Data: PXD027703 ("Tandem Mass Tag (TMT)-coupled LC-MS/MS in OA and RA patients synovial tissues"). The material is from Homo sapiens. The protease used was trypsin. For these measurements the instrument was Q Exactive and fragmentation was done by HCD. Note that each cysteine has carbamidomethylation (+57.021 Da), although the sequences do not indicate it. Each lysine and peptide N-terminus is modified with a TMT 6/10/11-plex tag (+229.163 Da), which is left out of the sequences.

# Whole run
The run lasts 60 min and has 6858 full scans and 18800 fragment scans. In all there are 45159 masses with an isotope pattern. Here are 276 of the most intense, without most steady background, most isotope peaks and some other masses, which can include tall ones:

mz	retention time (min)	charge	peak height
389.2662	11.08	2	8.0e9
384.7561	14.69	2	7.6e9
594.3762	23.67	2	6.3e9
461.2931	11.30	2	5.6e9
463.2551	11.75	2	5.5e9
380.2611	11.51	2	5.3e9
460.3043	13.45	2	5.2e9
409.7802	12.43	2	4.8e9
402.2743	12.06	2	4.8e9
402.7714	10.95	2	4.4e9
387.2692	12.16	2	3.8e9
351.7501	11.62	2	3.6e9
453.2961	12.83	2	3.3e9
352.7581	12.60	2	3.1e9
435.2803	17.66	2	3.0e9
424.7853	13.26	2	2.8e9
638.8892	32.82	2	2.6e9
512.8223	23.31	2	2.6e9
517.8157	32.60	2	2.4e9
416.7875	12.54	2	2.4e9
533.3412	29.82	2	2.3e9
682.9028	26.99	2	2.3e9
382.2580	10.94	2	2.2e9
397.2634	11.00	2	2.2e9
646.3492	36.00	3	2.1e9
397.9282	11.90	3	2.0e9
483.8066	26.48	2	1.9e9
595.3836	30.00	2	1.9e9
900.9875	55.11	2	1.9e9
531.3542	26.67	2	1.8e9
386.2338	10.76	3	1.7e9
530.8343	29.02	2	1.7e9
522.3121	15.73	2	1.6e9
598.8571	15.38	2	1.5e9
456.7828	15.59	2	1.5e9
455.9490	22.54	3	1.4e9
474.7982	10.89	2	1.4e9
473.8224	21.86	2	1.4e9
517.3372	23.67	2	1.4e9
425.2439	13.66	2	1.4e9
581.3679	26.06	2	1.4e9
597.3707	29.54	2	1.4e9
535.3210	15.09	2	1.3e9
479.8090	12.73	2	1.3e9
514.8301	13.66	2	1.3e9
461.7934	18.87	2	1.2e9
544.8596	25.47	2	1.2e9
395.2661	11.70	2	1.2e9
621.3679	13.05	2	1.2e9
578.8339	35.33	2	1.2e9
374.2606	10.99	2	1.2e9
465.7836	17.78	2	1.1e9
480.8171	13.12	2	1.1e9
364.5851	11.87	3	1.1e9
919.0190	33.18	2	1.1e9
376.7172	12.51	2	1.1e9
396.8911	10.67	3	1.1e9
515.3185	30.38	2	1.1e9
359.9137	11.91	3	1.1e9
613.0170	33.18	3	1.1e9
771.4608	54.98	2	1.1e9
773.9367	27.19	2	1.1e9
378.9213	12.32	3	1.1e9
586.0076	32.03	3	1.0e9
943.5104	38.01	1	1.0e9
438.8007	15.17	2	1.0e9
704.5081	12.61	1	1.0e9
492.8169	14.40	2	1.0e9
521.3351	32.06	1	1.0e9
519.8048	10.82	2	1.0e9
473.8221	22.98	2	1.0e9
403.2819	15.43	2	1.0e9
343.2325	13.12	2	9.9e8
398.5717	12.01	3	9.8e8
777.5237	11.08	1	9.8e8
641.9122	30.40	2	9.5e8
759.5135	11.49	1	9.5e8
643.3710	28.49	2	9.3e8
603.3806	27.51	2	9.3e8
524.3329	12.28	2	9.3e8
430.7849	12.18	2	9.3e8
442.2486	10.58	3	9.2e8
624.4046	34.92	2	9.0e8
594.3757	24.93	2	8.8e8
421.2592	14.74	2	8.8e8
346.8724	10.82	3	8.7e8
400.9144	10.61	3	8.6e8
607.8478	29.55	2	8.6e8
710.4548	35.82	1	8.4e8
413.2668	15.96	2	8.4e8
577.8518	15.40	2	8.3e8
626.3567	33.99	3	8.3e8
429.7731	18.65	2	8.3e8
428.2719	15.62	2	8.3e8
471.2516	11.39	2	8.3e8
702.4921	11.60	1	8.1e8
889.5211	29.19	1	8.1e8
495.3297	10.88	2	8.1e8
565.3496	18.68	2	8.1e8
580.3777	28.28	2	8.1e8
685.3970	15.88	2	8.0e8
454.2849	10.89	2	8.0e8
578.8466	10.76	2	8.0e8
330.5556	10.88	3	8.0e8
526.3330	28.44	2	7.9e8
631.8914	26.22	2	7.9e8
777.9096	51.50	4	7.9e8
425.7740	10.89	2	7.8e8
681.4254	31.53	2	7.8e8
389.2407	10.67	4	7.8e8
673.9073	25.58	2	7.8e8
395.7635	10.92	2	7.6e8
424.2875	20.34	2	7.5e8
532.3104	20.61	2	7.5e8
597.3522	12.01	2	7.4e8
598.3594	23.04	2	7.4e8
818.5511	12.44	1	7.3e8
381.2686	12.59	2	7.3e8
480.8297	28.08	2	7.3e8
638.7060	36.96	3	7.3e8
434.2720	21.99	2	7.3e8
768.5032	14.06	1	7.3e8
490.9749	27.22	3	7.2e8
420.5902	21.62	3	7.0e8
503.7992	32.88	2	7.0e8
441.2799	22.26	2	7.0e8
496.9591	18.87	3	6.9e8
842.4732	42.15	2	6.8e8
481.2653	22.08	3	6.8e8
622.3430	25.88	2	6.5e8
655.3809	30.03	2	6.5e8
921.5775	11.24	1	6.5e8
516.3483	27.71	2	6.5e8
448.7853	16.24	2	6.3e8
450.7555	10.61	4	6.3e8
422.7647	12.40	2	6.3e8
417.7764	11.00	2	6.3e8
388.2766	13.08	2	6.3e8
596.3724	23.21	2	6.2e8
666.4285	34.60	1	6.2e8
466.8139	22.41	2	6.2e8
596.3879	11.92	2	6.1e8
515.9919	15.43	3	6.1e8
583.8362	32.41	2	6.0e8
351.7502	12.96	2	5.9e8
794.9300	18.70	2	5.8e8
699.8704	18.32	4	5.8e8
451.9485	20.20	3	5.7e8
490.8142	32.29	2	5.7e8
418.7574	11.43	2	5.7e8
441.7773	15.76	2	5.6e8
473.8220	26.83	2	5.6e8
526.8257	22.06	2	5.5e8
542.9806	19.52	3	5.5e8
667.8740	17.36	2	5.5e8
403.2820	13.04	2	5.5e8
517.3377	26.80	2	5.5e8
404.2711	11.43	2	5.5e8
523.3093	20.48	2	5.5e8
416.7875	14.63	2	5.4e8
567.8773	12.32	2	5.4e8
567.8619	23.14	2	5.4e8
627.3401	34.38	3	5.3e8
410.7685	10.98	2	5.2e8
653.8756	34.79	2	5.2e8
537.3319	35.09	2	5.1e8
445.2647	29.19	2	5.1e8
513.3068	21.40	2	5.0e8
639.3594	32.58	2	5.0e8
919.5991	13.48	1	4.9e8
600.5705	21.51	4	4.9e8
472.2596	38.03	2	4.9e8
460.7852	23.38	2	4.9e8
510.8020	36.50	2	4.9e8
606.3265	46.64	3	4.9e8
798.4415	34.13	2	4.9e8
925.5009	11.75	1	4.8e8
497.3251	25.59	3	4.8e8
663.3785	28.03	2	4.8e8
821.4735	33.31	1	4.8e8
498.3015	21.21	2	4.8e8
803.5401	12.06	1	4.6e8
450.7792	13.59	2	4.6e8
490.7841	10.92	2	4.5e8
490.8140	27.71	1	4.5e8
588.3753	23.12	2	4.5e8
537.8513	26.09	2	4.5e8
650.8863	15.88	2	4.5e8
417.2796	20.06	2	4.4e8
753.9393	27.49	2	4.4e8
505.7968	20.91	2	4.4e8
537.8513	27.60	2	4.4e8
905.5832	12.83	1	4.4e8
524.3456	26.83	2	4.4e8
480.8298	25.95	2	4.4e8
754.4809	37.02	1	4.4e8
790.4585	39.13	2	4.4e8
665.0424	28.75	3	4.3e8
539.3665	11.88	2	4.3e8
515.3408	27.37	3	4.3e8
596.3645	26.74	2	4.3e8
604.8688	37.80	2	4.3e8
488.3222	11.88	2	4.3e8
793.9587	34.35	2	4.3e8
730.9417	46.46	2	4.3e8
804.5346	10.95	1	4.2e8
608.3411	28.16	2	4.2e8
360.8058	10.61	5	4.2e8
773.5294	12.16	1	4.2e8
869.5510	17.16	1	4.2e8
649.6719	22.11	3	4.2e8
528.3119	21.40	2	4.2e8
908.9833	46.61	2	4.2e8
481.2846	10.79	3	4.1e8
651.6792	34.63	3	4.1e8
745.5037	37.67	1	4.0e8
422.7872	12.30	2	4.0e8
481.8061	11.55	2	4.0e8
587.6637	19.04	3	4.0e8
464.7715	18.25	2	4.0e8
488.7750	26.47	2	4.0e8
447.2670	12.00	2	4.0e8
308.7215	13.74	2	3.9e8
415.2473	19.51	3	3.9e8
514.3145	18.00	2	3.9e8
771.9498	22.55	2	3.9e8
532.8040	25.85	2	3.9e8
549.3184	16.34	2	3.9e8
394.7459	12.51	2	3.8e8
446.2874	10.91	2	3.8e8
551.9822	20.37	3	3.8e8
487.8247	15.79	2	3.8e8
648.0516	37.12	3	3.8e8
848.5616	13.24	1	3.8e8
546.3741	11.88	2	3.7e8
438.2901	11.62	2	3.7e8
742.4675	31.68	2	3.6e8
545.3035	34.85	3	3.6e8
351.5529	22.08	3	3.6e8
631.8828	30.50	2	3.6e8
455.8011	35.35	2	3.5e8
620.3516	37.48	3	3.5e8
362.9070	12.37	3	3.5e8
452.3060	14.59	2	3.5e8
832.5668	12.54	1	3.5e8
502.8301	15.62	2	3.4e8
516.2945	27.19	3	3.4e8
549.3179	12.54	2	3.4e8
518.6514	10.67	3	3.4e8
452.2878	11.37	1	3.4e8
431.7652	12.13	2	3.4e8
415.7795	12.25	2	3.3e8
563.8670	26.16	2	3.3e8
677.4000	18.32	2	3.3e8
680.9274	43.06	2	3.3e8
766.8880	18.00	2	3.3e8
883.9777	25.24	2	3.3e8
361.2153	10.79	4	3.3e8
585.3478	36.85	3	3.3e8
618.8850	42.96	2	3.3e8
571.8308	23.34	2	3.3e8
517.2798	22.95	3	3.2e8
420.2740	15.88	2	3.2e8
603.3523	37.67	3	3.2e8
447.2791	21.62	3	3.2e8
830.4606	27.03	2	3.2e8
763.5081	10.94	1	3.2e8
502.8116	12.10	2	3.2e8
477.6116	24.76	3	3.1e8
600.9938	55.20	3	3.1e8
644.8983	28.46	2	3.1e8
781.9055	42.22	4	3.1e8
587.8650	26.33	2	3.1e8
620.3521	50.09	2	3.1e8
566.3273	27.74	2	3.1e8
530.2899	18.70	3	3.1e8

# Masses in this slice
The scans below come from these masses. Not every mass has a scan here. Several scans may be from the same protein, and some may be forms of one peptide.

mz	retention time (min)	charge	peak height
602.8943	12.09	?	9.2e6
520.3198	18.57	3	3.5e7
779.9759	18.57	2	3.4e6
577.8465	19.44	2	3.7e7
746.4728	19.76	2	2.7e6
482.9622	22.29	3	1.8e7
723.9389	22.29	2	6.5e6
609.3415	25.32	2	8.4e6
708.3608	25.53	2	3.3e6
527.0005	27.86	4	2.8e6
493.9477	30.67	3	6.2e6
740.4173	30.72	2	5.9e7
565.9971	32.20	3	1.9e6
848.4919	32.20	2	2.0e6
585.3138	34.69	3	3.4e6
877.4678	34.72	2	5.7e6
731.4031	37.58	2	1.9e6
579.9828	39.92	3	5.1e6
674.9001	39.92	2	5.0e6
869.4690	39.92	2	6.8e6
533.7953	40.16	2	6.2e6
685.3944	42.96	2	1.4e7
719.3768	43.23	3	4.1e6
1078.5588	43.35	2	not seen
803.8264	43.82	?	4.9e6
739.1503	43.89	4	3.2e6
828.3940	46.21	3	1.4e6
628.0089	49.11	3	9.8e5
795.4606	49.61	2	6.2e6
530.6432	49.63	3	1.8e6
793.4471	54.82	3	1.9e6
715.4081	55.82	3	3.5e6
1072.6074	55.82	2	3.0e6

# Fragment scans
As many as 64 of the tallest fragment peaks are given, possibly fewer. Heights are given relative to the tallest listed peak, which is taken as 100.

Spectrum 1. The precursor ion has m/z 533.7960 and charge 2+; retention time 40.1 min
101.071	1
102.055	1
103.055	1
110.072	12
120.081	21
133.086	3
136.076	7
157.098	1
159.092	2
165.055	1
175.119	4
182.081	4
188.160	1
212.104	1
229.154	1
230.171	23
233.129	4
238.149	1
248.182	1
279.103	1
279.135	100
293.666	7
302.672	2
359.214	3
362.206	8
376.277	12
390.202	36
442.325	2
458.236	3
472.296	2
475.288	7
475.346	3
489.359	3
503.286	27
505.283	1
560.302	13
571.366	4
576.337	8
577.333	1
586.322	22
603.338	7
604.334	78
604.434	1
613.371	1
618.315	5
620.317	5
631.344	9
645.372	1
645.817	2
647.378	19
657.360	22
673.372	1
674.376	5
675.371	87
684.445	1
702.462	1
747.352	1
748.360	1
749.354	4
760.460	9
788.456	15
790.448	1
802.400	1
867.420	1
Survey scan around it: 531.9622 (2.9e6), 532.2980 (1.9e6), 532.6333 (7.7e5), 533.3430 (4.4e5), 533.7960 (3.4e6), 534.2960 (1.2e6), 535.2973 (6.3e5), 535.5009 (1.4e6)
Matches:
1. CLTALPY (98%)
Protein: C-type mannose receptor 2 (MRC2, Q9UBG0)
Interpreted peaks: 136.076 is immonium Y; 182.081 is y1; 230.171 is cleaved tag; 279.135 is y2; 362.206 is a1; 390.202 is b1; 475.288 is a2; 503.286 is b2; 576.337 is a3; 586.322 is b3-H2O; 604.334 is b3; 647.378 is a4; 657.360 is b4-H2O; 675.371 is b4; 760.460 is a5; 788.456 is b5

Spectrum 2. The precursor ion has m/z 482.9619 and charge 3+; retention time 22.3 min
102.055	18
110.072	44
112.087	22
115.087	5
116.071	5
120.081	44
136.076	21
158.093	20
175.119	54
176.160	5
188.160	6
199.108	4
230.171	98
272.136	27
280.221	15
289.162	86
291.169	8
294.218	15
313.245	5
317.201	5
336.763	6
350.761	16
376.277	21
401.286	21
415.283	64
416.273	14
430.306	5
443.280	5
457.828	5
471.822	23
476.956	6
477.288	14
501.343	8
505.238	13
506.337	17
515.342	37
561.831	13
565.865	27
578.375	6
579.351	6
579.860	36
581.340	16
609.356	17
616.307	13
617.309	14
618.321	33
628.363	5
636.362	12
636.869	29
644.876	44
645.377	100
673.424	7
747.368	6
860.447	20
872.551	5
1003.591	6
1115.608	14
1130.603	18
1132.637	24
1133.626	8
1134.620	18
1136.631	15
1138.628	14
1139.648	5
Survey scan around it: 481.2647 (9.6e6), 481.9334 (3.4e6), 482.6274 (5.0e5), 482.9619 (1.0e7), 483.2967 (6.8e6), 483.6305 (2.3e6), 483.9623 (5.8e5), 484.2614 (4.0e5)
Matches:
1. KLELSENR (99%)
Protein: Acidic leucine-rich nuclear phosphoprotein 32 family member B (ANP32B, Q92688)
Interpreted peaks: 102.055 is immonium E; 112.087 is immonium R-NH3; 158.093 is y1-NH3; 175.119 is y1; 230.171 is cleaved tag; 272.136 is y2-NH3; 289.162 is y2; 294.218 is b1++; 350.761 is b2++; 415.283 is b3++; 471.822 is b4++; 476.956 is parent-H2O+++; 477.288 is parent-NH3+++; 505.238 is y4; 506.337 is b5-H2O++; 515.342 is b5++; 579.860 is b6++; 618.321 is y5; 628.363 is b7-NH3++; 747.368 is y6; 860.447 is y7

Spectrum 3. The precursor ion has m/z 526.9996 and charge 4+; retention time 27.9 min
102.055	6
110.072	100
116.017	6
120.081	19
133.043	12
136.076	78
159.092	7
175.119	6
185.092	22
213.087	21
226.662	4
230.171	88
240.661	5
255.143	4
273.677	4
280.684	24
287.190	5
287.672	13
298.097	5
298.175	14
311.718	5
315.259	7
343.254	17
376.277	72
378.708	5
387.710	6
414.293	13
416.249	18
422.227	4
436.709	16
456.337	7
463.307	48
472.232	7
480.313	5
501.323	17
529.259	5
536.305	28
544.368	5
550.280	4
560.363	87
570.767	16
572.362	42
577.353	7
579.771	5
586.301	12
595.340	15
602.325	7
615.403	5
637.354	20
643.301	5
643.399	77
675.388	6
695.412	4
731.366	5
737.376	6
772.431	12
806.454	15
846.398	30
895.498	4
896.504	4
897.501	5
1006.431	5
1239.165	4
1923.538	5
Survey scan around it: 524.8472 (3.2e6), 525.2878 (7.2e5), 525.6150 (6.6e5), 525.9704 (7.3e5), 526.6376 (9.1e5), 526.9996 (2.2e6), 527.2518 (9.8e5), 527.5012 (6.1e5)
Matches:
1. WWEDCHTSHTCK (99%)
Protein: Folate receptor beta (FOLR2, P14207)
Interpreted peaks: 102.055 is immonium E; 110.072 is immonium H; 133.043 is immonium C(cam); 159.092 is immonium W; 230.171 is cleaved tag; 376.277 is y1; 378.708 is y4-H2O++; 387.710 is y4++; 416.249 is b1; 536.305 is y2; 550.280 is y7++; 602.325 is b2; 637.354 is y3; 731.366 is b3; 846.398 is b4; 1006.431 is b5

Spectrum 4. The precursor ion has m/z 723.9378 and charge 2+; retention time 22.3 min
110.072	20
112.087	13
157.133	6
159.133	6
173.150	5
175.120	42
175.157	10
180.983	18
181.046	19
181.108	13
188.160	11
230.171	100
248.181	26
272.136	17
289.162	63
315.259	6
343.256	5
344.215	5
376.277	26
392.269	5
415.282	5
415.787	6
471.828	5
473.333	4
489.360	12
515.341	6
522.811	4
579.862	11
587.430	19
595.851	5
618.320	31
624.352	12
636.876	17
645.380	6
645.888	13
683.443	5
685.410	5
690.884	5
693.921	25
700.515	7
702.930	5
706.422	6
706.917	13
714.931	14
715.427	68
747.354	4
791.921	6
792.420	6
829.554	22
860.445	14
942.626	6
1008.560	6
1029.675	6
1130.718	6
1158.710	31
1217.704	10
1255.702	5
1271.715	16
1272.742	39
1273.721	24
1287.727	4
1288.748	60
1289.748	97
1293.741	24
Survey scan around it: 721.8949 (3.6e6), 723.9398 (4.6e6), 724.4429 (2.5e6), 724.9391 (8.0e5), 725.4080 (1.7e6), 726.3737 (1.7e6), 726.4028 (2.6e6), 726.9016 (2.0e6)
The same neutral mass as scan 2, at another charge and at about the same time. The peaks in common include that scan's b4++, b5++, b6++, y1, y2, y5, y6 and y7.
Matches:
1. KLELSENR (99%)
Protein: Acidic leucine-rich nuclear phosphoprotein 32 family member B (ANP32B, Q92688)
Interpreted peaks: 112.087 is immonium R-NH3; 175.120 is y1; 230.171 is cleaved tag; 272.136 is y2-NH3; 289.162 is y2; 471.828 is b4++; 515.341 is b5++; 579.862 is b6++; 587.430 is b1; 618.320 is y5; 636.876 is b7++; 700.515 is b2; 714.931 is parent-H2O++; 715.427 is parent-NH3++; 747.354 is y6; 829.554 is b3; 860.445 is y7; 942.626 is b4; 1029.675 is b5; 1130.718 is a6; 1158.710 is b6; 1272.742 is b7

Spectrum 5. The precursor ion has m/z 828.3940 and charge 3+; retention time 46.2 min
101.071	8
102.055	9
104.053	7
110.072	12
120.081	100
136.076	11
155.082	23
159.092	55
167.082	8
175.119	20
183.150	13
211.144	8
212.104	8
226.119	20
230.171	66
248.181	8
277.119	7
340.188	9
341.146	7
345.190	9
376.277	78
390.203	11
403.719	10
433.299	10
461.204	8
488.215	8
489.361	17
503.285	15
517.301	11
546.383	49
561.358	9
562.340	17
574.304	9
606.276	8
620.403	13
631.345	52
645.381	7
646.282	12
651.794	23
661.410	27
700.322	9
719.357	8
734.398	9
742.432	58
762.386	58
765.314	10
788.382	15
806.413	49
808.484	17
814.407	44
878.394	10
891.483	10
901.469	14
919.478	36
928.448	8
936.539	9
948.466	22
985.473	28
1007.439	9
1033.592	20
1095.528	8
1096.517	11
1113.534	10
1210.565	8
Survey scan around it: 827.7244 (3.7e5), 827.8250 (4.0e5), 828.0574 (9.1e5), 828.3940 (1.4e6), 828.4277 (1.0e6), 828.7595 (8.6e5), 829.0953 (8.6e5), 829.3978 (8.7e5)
Matches:
1. CIQMWFDSAQGNPNEEVAR selected as M+2 (99%)
Protein: Folate receptor beta (FOLR2, P14207)
Interpreted peaks: 101.071 is immonium Q; 102.055 is immonium E; 104.053 is immonium M; 120.081 is immonium F; 159.092 is immonium W; 175.119 is y1; 230.171 is cleaved tag; 341.146 is int. PNE; 390.203 is b1; 503.285 is b2; 631.345 is b3; 700.322 is y6-NH3; 762.386 is b4; 814.407 is y7; 928.448 is y8; 948.466 is b5; 985.473 is y9; 1095.528 is b6; 1113.534 is y10; 1210.565 is b7

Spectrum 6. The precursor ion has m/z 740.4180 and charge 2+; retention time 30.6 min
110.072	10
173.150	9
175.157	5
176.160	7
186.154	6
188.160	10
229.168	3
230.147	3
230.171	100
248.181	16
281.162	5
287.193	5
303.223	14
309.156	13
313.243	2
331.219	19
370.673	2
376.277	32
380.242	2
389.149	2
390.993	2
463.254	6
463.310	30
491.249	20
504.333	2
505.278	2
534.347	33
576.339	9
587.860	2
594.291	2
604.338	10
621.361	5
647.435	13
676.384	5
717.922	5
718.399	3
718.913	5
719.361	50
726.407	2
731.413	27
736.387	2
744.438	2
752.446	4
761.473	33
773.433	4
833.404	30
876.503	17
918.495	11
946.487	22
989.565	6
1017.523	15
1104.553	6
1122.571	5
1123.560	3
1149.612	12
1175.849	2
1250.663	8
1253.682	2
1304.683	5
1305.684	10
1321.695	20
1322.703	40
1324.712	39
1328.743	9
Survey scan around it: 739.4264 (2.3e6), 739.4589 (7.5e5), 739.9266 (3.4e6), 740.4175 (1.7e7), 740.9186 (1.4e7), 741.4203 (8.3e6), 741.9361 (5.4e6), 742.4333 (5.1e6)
Matches:
1. TCLDNLASK (99%)
Protein: Ras GTPase-activating-like protein IQGAP1 (IQGAP1, P46940)
Interpreted peaks: 230.171 is cleaved tag; 303.223 is a1; 331.219 is b1; 376.277 is y1; 389.149 is int. CLD; 463.254 is a2; 463.310 is y2; 491.249 is b2; 534.347 is y3; 576.339 is a3; 604.338 is b3; 647.435 is y4; 719.361 is b4; 731.413 is parent-H2O++; 744.438 is y5-NH3; 761.473 is y5; 833.404 is b5; 876.503 is y6; 918.495 is a6; 946.487 is b6; 1017.523 is b7; 1104.553 is b8; 1149.612 is y8

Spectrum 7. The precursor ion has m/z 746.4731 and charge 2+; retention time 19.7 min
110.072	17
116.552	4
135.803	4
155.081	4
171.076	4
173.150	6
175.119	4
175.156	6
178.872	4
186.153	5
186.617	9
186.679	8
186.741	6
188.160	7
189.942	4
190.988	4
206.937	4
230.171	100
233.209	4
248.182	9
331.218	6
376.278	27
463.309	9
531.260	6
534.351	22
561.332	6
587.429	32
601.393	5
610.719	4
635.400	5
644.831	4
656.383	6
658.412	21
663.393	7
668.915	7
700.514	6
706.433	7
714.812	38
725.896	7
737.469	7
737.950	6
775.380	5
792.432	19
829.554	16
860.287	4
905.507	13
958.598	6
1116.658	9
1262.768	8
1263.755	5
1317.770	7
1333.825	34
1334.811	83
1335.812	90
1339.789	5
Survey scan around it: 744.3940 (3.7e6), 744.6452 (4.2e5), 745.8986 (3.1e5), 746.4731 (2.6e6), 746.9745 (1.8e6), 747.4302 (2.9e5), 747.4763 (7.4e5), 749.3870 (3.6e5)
Matches:
1. KIEEASK (99%)
Protein: Disabled homolog 2 (DAB2, P98082)
Interpreted peaks: 230.171 is cleaved tag; 376.278 is y1; 463.309 is y2; 534.351 is y3; 587.429 is b1; 663.393 is y4; 700.514 is b2; 737.469 is parent-H2O++; 737.950 is parent-NH3++; 792.432 is y5; 829.554 is b3; 905.507 is y6; 958.598 is b4; 1116.658 is b6

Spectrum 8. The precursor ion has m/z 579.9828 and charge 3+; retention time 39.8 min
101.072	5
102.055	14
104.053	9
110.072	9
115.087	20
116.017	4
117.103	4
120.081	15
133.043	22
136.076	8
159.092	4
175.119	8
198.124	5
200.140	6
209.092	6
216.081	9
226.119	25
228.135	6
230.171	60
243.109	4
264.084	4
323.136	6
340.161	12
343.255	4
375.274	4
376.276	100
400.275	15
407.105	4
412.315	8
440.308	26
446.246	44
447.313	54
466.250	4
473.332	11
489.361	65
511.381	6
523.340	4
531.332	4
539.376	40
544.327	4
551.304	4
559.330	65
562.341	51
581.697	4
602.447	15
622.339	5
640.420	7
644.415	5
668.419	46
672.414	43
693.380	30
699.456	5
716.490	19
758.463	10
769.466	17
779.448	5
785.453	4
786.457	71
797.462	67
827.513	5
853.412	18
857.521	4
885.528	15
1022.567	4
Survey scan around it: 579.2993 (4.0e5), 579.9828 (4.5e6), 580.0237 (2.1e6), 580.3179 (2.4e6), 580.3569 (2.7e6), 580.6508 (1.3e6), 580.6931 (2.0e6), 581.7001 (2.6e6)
Matches:
1. TDLLNVCMDAK (99%)
Protein: Folate receptor beta (FOLR2, P14207)
Interpreted peaks: 104.053 is immonium M; 133.043 is immonium C(cam); 200.140 is int. LN-CO; 228.135 is int. LN; 230.171 is cleaved tag; 376.276 is y1; 407.105 is int. CMD; 446.246 is b2; 447.313 is y2; 531.332 is a3; 544.327 is y3-H2O; 559.330 is b3; 562.341 is y3; 644.415 is a4; 672.414 is b4; 693.380 is y4; 758.463 is a5; 786.457 is b5; 853.412 is y5; 885.528 is b6

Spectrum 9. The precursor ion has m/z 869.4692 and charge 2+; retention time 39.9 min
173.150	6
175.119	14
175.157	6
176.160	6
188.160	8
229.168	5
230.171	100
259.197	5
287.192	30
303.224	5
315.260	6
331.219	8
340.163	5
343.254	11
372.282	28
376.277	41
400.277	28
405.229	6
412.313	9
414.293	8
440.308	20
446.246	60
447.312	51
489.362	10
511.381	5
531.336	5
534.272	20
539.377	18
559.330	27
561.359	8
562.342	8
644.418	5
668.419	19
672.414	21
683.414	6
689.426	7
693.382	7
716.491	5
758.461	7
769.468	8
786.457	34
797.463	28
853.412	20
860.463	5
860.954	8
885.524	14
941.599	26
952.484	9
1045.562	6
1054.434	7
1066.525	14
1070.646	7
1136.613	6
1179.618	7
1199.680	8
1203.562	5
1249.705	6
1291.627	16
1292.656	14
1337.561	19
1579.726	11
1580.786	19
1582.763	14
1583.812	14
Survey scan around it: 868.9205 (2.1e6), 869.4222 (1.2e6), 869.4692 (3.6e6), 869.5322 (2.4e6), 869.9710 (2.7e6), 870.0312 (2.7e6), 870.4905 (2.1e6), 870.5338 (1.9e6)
Same neutral mass as scan 8, at another charge and at about the same time. Shared peaks include scan 8's b4, b5, b6, y1, y2, y3, y4 and y5.
Matches:
1. TDLLNVCMDAK (99%)
Protein: Folate receptor beta (FOLR2, P14207)
Interpreted peaks: 230.171 is cleaved tag; 303.224 is a1; 331.219 is b1; 376.277 is y1; 446.246 is b2; 447.312 is y2; 531.336 is a3; 559.330 is b3; 562.342 is y3; 644.418 is a4; 672.414 is b4; 693.382 is y4; 758.461 is a5; 786.457 is b5; 853.412 is y5; 860.463 is parent-H2O++; 860.954 is parent-NH3++; 885.524 is b6; 952.484 is y6; 1045.562 is b7; 1066.525 is y7; 1179.618 is y8; 1291.627 is b9
Apparently also in the isolation window: GLPWSCSADEVMR (2+, m/z 868.92): 175.119 is y1; 400.277 is b2; 405.229 is y3; 534.272 is y4; 683.414 is b4; 1054.434 is y9; 1203.562 is b9; 1337.561 is y11

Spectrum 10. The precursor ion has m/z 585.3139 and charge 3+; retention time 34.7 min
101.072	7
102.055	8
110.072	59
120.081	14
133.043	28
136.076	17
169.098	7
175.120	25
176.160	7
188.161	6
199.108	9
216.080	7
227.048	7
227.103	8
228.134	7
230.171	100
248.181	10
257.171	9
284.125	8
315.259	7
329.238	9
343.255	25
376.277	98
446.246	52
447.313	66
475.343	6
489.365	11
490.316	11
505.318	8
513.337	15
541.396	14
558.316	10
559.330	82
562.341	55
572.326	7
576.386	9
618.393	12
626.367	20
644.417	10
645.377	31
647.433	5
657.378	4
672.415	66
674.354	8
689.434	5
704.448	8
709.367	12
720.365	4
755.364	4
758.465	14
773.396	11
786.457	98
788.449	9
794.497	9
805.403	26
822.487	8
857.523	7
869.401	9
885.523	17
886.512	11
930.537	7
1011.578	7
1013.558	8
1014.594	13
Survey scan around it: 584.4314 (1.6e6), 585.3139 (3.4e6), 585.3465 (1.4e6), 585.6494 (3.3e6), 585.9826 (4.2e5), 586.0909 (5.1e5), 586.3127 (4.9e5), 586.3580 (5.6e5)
Compared with scan 8, the neutral mass is about 15.99 Da heavier. The peaks in common include that scan's b2, b3, b4, b5, b6, y1, y2 and y3. Moved by the same mass: that scan's y5 to 869.401.
Matches:
1. TDLLNVCM(ox)DAK (99%)
Protein: Folate receptor beta (FOLR2, P14207)
Interpreted peaks: 133.043 is immonium C(cam); 228.134 is int. LN; 230.171 is cleaved tag; 376.277 is y1; 446.246 is b2; 447.313 is y2; 559.330 is b3; 562.341 is y3; 644.417 is a4; 645.377 is y4-CH4SO; 672.415 is b4; 758.465 is a5; 786.457 is b5; 869.401 is y5; 885.523 is b6

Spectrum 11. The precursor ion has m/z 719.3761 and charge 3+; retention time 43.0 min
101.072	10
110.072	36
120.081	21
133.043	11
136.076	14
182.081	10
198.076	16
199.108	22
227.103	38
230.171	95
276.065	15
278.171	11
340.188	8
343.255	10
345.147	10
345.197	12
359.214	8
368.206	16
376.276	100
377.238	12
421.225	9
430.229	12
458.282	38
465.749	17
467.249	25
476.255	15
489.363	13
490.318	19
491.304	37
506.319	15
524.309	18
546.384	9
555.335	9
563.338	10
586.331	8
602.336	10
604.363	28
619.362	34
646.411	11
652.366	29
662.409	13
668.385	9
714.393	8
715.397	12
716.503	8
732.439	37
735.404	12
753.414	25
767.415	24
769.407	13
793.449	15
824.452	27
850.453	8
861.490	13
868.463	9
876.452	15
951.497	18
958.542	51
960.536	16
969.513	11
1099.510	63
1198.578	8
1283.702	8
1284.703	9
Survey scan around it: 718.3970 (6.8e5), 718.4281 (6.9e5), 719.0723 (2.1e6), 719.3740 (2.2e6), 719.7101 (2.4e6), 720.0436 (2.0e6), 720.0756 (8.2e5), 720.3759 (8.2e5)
Matches:
1. FFQTACDVPELQDK (99%)
Protein: Ras GTPase-activating-like protein IQGAP1 (IQGAP1, P46940)
Interpreted peaks: 101.072 is immonium Q; 120.081 is immonium F; 133.043 is immonium C(cam); 230.171 is cleaved tag; 340.188 is int. PEL; 376.276 is y1; 377.238 is b1; 491.304 is y2; 524.309 is b2; 602.336 is y3-NH3; 619.362 is y3; 652.366 is b3; 732.439 is y4; 735.404 is b4-H2O; 753.414 is b4; 824.452 is b5; 861.490 is y5; 958.542 is y6; 1099.510 is b7; 1198.578 is b8

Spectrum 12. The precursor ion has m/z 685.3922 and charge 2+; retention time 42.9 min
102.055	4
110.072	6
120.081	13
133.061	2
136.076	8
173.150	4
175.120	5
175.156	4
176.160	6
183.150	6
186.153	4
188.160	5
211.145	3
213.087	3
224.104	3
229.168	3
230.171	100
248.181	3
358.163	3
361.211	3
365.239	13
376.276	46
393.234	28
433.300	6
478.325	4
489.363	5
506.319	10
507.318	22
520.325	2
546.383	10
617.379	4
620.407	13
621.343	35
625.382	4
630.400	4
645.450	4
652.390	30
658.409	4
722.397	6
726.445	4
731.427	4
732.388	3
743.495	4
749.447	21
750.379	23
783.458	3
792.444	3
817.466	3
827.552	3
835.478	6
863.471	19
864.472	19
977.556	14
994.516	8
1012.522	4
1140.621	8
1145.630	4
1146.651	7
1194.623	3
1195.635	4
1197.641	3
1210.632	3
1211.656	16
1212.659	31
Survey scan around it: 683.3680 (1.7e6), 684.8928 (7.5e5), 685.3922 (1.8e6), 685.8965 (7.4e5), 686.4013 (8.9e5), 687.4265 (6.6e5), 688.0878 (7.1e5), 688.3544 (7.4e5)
Matches:
1. YLDELMK (99%)
Protein: Ras GTPase-activating-like protein IQGAP1 (IQGAP1, P46940)
Interpreted peaks: 102.055 is immonium E; 136.076 is immonium Y; 230.171 is cleaved tag; 358.163 is int. LDE; 365.239 is a1; 376.276 is y1; 393.234 is b1; 478.325 is a2; 506.319 is b2; 507.318 is y2; 620.407 is y3; 621.343 is b3; 722.397 is a4; 731.427 is y4-H2O; 749.447 is y4; 750.379 is b4; 835.478 is a5; 863.471 is b5; 864.472 is y5; 977.556 is y6; 994.516 is b6

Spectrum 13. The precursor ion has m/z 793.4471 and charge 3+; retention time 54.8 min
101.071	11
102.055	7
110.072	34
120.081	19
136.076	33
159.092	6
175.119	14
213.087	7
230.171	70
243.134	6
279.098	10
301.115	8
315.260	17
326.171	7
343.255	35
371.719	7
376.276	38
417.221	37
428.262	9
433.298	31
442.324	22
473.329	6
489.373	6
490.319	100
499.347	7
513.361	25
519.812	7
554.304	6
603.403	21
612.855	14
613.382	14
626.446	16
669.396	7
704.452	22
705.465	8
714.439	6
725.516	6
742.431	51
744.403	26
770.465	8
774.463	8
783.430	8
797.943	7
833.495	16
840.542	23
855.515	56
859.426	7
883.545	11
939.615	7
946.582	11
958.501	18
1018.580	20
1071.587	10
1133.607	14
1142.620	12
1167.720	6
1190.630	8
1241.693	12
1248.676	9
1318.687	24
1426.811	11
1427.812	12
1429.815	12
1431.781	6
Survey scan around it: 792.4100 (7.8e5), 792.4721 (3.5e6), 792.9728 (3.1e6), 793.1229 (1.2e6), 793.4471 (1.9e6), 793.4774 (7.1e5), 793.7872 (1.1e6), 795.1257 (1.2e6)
Matches:
1. RLENLLQQVSAEDFEK selected as M+1 (40%)
2. something unlisted (60%)
Protein: Dedicator of cytokinesis protein 8 (DOCK8, Q8NF50), if the peptide is right
Interpreted peaks: 120.081 is immonium F; 371.719 is b4++; 376.276 is y1; 428.262 is b5++; 499.347 is b2; 612.855 is b8++; 714.439 is a4; 742.431 is b4; 855.515 is b5

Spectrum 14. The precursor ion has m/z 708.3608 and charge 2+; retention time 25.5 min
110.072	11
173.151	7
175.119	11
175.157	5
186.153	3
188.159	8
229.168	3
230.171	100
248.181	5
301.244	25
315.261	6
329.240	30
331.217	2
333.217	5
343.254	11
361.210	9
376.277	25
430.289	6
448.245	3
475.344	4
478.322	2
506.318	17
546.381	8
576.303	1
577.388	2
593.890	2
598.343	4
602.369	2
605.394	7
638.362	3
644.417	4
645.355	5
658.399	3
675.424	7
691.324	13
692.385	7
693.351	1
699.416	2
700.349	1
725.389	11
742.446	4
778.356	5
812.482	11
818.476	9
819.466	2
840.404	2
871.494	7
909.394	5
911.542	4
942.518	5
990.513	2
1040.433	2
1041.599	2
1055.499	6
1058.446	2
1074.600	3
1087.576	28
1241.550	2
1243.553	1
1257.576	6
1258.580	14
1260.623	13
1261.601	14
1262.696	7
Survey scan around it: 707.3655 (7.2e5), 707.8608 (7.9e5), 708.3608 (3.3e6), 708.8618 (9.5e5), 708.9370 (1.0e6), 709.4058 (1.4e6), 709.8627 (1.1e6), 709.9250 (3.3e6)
Matches:
1. MSQDSMMK (99%)
Protein: Disabled homolog 2 (DAB2, P98082)
Interpreted peaks: 230.171 is cleaved tag; 333.217 is a1; 361.210 is b1; 376.277 is y1; 448.245 is b2; 576.303 is b3; 638.362 is y3; 691.324 is b4; 725.389 is y4; 778.356 is b5; 840.404 is y5; 909.394 is b6; 1040.433 is b7; 1055.499 is y7
Apparently also in the isolation window: LYVHEAVK (2+, m/z 708.94): 475.344 is y2; 506.318 is b2; 546.381 is y3; 675.424 is y4; 742.446 is b4; 812.482 is y5; 911.542 is y6; 942.518 is b6

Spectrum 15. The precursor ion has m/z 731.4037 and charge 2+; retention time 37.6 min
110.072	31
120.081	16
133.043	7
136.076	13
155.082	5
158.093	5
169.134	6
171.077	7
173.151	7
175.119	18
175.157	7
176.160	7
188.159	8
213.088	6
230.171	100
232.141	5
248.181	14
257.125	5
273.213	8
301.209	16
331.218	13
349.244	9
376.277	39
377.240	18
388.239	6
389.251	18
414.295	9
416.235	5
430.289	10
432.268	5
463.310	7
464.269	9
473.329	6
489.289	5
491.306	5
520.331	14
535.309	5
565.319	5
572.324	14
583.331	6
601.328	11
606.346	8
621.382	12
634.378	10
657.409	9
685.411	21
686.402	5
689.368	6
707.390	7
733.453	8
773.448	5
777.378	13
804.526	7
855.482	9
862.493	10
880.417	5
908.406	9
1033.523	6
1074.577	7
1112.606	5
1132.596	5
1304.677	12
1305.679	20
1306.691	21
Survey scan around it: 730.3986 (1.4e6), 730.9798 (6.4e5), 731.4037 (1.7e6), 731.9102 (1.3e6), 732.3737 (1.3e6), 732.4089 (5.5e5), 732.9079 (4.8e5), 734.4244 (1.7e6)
Matches:
1. ALVMETLNEGR (90%)
Protein: RUS family member 1 (RUSF1, Q96GQ5)
Interpreted peaks: 158.093 is y1-NH3; 175.119 is y1; 230.171 is cleaved tag; 232.141 is y2; 273.213 is a1; 301.209 is b1; 414.295 is b2; 689.368 is y6; 773.448 is b5

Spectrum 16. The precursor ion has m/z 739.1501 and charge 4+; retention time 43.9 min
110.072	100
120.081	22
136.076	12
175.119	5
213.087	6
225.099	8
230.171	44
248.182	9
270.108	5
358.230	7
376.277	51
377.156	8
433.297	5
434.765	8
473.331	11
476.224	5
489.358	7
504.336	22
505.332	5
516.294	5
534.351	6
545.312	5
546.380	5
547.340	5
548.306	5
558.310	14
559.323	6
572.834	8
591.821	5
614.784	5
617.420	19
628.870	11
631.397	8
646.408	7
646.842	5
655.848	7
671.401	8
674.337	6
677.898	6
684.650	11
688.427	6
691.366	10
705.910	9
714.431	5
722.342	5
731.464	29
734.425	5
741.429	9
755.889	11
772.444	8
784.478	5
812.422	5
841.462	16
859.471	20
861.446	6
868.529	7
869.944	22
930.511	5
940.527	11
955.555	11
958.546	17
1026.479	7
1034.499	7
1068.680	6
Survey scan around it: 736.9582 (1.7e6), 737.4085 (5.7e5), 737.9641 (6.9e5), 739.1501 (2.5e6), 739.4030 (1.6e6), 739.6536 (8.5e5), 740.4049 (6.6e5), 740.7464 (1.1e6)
Matches:
1. QAELTSVHSQAELDFLSHNLQK (99%)
Protein: C-type mannose receptor 2 (MRC2, Q9UBG0)
Interpreted peaks: 110.072 is immonium H; 120.081 is immonium F; 225.099 is int. HS; 230.171 is cleaved tag; 358.230 is b1; 376.277 is y1; 434.765 is y5++; 504.336 is y2; 548.306 is b8++; 558.310 is b3; 591.821 is b9++; 617.420 is y3; 646.842 is b10-H2O++; 655.848 is b10++; 671.401 is b4; 691.366 is b11++; 714.431 is y4-NH3; 731.464 is y4; 755.889 is b12++; 772.444 is b5; 812.422 is b13++; 841.462 is b6-H2O; 859.471 is b6; 868.529 is y5; 869.944 is b14++; 940.527 is b7-H2O; 955.555 is y6; 958.546 is b7

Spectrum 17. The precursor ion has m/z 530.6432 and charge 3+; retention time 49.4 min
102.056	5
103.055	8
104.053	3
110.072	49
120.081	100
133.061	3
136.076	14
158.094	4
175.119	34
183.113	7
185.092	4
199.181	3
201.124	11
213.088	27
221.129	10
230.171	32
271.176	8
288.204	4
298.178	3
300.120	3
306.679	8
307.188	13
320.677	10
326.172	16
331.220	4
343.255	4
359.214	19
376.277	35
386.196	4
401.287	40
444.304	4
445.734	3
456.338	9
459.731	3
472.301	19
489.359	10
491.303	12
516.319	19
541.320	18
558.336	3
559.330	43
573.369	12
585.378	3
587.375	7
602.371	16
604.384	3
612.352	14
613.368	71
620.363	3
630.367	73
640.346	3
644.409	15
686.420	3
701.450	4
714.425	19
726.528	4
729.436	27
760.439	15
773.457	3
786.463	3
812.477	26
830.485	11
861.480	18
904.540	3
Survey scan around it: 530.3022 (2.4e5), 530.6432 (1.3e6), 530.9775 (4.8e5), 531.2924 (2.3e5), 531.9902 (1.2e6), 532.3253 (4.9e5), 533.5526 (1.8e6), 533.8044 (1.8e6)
Matches:
1. ELSAVTFPDIIR (99%)
Protein: Signal transducer and activator of transcription 1-alpha/beta (STAT1, P42224)
Interpreted peaks: 102.056 is immonium E; 120.081 is immonium F; 158.094 is y1-NH3; 175.119 is y1; 183.113 is int. LS-H2O; 185.092 is int. PD-CO; 201.124 is int. LS; 213.088 is int. PD; 230.171 is cleaved tag; 271.176 is y2-NH3; 288.204 is y2; 307.188 is y5++; 326.172 is int. PDI; 331.220 is a1; 359.214 is b1; 401.287 is y3; 444.304 is a2; 472.301 is b2; 516.319 is y4; 541.320 is b3-H2O; 559.330 is b3; 602.371 is a4; 612.352 is b4-H2O; 613.368 is y5; 630.367 is b4; 729.436 is b5; 760.439 is y6; 812.477 is b6-H2O; 830.485 is b6; 861.480 is y7

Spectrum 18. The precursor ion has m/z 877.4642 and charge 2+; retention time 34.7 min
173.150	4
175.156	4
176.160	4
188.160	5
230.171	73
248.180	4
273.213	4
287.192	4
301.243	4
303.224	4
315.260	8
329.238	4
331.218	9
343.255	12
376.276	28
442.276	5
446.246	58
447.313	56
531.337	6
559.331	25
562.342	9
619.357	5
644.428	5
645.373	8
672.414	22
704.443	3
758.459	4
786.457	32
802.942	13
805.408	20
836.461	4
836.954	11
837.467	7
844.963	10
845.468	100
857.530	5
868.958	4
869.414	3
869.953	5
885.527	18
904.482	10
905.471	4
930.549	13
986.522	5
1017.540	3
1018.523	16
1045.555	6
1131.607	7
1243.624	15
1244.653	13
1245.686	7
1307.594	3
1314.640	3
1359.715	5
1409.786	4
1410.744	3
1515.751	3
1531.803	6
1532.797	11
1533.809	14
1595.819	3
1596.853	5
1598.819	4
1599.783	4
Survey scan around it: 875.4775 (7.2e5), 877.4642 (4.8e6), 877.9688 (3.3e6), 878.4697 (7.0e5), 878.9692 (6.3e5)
The same neutral mass as scan 10, in a different charge state and at about the same time. The peaks in common include scan 10's b3, b4, b5, b6, y1, y2, y3 and y5.
Matches:
1. TDLLNVCM(ox)DAK (99%)
Protein: Folate receptor beta (FOLR2, P14207)
Interpreted peaks: 230.171 is cleaved tag; 303.224 is a1; 331.218 is b1; 376.276 is y1; 446.246 is b2; 447.313 is y2; 531.337 is a3; 559.331 is b3; 562.342 is y3; 672.414 is b4; 758.459 is a5; 786.457 is b5; 805.408 is y5-CH4SO; 845.468 is parent-CH4SO++; 857.530 is a6; 868.958 is parent-NH3++; 869.414 is y5; 885.527 is b6; 904.482 is y6-CH4SO; 1018.523 is y7-CH4SO; 1045.555 is b7; 1131.607 is y8-CH4SO; 1243.624 is b9-CH4SO; 1359.715 is y10-CH4SO

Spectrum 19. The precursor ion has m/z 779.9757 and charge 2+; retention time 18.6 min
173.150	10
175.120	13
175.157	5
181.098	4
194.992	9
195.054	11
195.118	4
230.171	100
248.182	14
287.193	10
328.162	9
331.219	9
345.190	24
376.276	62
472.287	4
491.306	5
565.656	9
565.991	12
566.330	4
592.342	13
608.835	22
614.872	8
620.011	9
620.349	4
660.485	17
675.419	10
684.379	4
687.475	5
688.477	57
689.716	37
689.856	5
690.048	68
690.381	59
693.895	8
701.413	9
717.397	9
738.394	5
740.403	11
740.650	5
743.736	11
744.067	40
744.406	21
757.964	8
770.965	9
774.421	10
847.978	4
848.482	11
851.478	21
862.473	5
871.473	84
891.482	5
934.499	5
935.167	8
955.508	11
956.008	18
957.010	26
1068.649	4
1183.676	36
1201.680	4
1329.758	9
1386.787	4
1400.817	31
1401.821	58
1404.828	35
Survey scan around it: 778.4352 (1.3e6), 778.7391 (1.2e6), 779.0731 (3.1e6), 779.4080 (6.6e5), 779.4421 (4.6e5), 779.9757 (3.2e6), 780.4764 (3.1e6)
Matches:
1. TKPGPEDK (99%)
Protein: Folate receptor beta (FOLR2, P14207)
Interpreted peaks: 230.171 is cleaved tag; 331.219 is b1; 376.276 is y1; 491.306 is y2; 592.342 is b7++; 614.872 is y7++; 620.349 is y3; 660.485 is a2; 688.477 is b2; 717.397 is y4; 770.965 is parent-H2O++; 774.421 is y5; 871.473 is y6; 1068.649 is b6; 1183.676 is b7

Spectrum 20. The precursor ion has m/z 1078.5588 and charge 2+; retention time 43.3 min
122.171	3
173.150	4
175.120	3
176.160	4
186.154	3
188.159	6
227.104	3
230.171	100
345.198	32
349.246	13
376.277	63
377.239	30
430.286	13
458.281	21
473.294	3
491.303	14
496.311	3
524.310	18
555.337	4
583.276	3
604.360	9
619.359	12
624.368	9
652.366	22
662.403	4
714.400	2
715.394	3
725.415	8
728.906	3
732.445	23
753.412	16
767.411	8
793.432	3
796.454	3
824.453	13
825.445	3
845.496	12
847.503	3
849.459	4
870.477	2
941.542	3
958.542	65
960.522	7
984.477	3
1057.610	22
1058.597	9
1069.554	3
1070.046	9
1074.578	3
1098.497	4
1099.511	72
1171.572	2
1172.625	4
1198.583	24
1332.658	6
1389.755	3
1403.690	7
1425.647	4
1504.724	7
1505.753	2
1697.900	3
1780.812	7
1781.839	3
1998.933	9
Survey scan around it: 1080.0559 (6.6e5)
Same neutral mass as scan 11, at another charge and at about the same time. Shared peaks include that scan's b5, b7, b8, y1, y2, y3, y4 and y6.
Matches:
1. FFQTACDVPELQDK (99%)
Protein: Ras GTPase-activating-like protein IQGAP1 (IQGAP1, P46940)
Interpreted peaks: 227.104 is int. PE; 230.171 is cleaved tag; 349.246 is a1; 376.277 is y1; 377.239 is b1; 473.294 is y2-H2O; 491.303 is y2; 496.311 is a2; 524.310 is b2; 583.276 is int. PELQD; 619.359 is y3; 624.368 is a3; 652.366 is b3; 725.415 is a4; 732.445 is y4; 753.412 is b4; 796.454 is a5; 824.453 is b5; 958.542 is y6; 984.477 is b6; 1057.610 is y7; 1069.554 is parent-H2O++; 1070.046 is parent-NH3++; 1099.511 is b7; 1172.625 is y8; 1198.583 is b8; 1332.658 is y9; 1403.690 is y10; 1504.724 is y11; 1780.812 is b13

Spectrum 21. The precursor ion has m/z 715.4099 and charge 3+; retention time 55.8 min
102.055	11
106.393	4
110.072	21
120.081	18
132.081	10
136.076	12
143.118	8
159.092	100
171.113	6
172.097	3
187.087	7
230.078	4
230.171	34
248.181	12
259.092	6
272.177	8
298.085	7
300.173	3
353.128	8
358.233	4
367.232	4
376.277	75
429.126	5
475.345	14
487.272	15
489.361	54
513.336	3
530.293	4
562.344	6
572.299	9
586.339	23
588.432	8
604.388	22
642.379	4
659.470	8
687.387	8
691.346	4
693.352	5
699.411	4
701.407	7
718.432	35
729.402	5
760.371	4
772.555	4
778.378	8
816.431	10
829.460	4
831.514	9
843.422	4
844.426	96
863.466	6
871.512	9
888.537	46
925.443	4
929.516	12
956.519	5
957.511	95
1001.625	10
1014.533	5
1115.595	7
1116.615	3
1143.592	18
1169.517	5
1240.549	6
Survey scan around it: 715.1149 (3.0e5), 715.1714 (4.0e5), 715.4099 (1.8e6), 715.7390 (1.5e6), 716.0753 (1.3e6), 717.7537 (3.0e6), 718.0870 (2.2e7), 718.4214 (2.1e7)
Matches:
1. QEVEELWIGLNDLK (99%)
Protein: C-type mannose receptor 2 (MRC2, Q9UBG0)
Interpreted peaks: 102.055 is immonium E; 143.118 is int. IG-CO; 159.092 is immonium W; 171.113 is int. IG; 230.078 is int. ND; 230.171 is cleaved tag; 259.092 is int. EE; 272.177 is int. LW-CO; 300.173 is int. LW; 358.233 is b1; 376.277 is y1; 487.272 is b2; 489.361 is y2; 586.339 is b3; 604.388 is y3; 642.379 is y9-NH3++; 701.407 is y4-NH3; 718.432 is y4; 816.431 is a5; 831.514 is y5; 844.426 is b5; 871.512 is y6-NH3; 888.537 is y6; 929.516 is a6; 957.511 is b6; 1001.625 is y7; 1115.595 is a7; 1143.592 is b7

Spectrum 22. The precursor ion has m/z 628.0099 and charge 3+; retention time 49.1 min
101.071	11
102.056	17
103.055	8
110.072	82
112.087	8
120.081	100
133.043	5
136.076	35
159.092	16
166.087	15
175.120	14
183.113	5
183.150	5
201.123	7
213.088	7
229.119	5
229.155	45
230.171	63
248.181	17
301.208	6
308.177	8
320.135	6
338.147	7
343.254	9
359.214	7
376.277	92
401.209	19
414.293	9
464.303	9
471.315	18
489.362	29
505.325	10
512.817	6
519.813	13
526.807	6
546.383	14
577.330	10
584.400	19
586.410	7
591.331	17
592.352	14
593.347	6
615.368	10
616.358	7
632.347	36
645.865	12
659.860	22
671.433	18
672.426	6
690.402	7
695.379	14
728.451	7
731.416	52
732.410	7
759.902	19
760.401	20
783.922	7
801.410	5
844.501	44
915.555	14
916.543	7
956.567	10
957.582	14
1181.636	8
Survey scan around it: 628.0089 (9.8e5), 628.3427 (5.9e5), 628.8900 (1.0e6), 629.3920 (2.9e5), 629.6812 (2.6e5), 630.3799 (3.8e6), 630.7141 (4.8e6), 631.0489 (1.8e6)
Matches:
1. ALGISPFHEHAEVVF (99%)
Protein: Transthyretin (TTR, P02766)
Interpreted peaks: 102.056 is immonium E; 110.072 is immonium H; 120.081 is immonium F; 166.087 is y1; 230.171 is cleaved tag; 301.208 is b1; 320.135 is int. EHA-H2O; 338.147 is int. EHA; 414.293 is b2; 471.315 is b3; 526.807 is b8++; 584.400 is b4; 591.331 is b9++; 659.860 is b10++; 671.433 is b5; 695.379 is b11++; 759.902 is b12++; 760.401 is b12++ M+1; 915.555 is b7

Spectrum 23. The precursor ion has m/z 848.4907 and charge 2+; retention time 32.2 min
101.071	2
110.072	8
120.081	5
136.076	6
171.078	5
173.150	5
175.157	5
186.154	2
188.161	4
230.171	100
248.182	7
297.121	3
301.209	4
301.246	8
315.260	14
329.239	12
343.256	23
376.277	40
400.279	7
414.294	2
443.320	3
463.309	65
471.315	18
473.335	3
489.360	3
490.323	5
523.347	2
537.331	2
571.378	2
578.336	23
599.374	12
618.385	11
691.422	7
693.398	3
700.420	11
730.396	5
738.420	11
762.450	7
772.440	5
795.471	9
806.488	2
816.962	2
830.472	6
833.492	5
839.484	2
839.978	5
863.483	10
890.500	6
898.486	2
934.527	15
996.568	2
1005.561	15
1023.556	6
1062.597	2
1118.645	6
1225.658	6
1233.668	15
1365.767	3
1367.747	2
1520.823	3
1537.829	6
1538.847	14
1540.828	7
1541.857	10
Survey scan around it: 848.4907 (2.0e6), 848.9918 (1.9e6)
Matches:
1. LQQTYAALN(deam)SK (99%)
Protein: Ras GTPase-activating-like protein IQGAP1 (IQGAP1, P46940)
Interpreted peaks: 101.071 is immonium Q; 136.076 is immonium Y; 230.171 is cleaved tag; 315.260 is a1; 343.256 is b1; 376.277 is y1; 443.320 is a2; 463.309 is y2; 471.315 is b2; 571.378 is a3; 578.336 is y3; 599.374 is b3; 691.422 is y4; 700.420 is b4; 833.492 is y6; 839.484 is parent-H2O++; 839.978 is parent-NH3++; 863.483 is b5; 934.527 is b6; 996.568 is y7; 1005.561 is b7; 1118.645 is b8; 1225.658 is y9; 1233.668 is b9

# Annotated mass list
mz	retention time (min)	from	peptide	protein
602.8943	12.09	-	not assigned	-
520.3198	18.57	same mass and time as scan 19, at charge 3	TKPGPEDK	FOLR2
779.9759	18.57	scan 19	TKPGPEDK	FOLR2
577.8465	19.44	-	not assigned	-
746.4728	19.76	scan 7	KIEEASK	DAB2
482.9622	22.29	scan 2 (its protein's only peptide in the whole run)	KLELSENR	ANP32B (rests on one peptide)
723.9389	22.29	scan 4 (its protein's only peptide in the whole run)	KLELSENR	ANP32B (rests on one peptide)
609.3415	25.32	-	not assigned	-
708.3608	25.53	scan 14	MSQDSMMK	DAB2
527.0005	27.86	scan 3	WWEDCHTSHTCK	FOLR2
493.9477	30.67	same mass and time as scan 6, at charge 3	TCLDNLASK	IQGAP1
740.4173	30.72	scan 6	TCLDNLASK	IQGAP1
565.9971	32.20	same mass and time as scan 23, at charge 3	LQQTYAALN(deam)SK	IQGAP1
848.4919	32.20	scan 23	LQQTYAALN(deam)SK	IQGAP1
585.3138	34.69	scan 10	TDLLNVCM(ox)DAK	FOLR2
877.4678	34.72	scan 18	TDLLNVCM(ox)DAK	FOLR2
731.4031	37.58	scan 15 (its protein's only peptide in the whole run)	ALVMETLNEGR	RUSF1 (rests on one peptide)
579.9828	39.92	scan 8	TDLLNVCMDAK	FOLR2
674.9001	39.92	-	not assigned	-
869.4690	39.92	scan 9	TDLLNVCMDAK	FOLR2
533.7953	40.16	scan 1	CLTALPY	MRC2
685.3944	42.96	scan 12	YLDELMK	IQGAP1
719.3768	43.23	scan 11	FFQTACDVPELQDK	IQGAP1
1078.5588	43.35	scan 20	FFQTACDVPELQDK	IQGAP1
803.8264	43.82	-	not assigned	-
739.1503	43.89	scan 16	QAELTSVHSQAELDFLSHNLQK	MRC2
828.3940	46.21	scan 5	CIQMWFDSAQGNPNEEVAR selected as M+2	FOLR2
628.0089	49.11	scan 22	ALGISPFHEHAEVVF	TTR
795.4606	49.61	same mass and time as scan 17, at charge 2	ELSAVTFPDIIR	STAT1
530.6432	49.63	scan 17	ELSAVTFPDIIR	STAT1
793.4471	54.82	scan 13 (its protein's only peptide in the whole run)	RLENLLQQVSAEDFEK selected as M+1 (only a guess)	DOCK8, if the peptide is right (rests on one peptide)
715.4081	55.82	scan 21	QEVEELWIGLNDLK	MRC2
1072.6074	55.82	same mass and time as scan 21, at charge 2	QEVEELWIGLNDLK	MRC2

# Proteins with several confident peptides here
- Scans 1, 16 and 21: 3 peptides of C-type mannose receptor 2 (MRC2, Q9UBG0). These scans cover residues 435-448, 857-878 and 942-948 of its 1479 residues.
- Scans 3, 5, 8, 9, 10, 18 and 19: 4 peptides of Folate receptor beta (FOLR2, P14207). These scans cover residues 25-35, 39-46, 136-147 and 203-221 of its 255 residues.
- Scans 6, 11, 12, 20 and 23: 4 peptides of Ras GTPase-activating-like protein IQGAP1 (IQGAP1, P46940). These scans cover residues 497-503, 1265-1278, 1506-1516 and 1533-1541 of its 1657 residues.
- Scans 7 and 14: 2 peptides of Disabled homolog 2 (DAB2, P98082). These scans cover residues 68-75 and 181-187 of its 770 residues.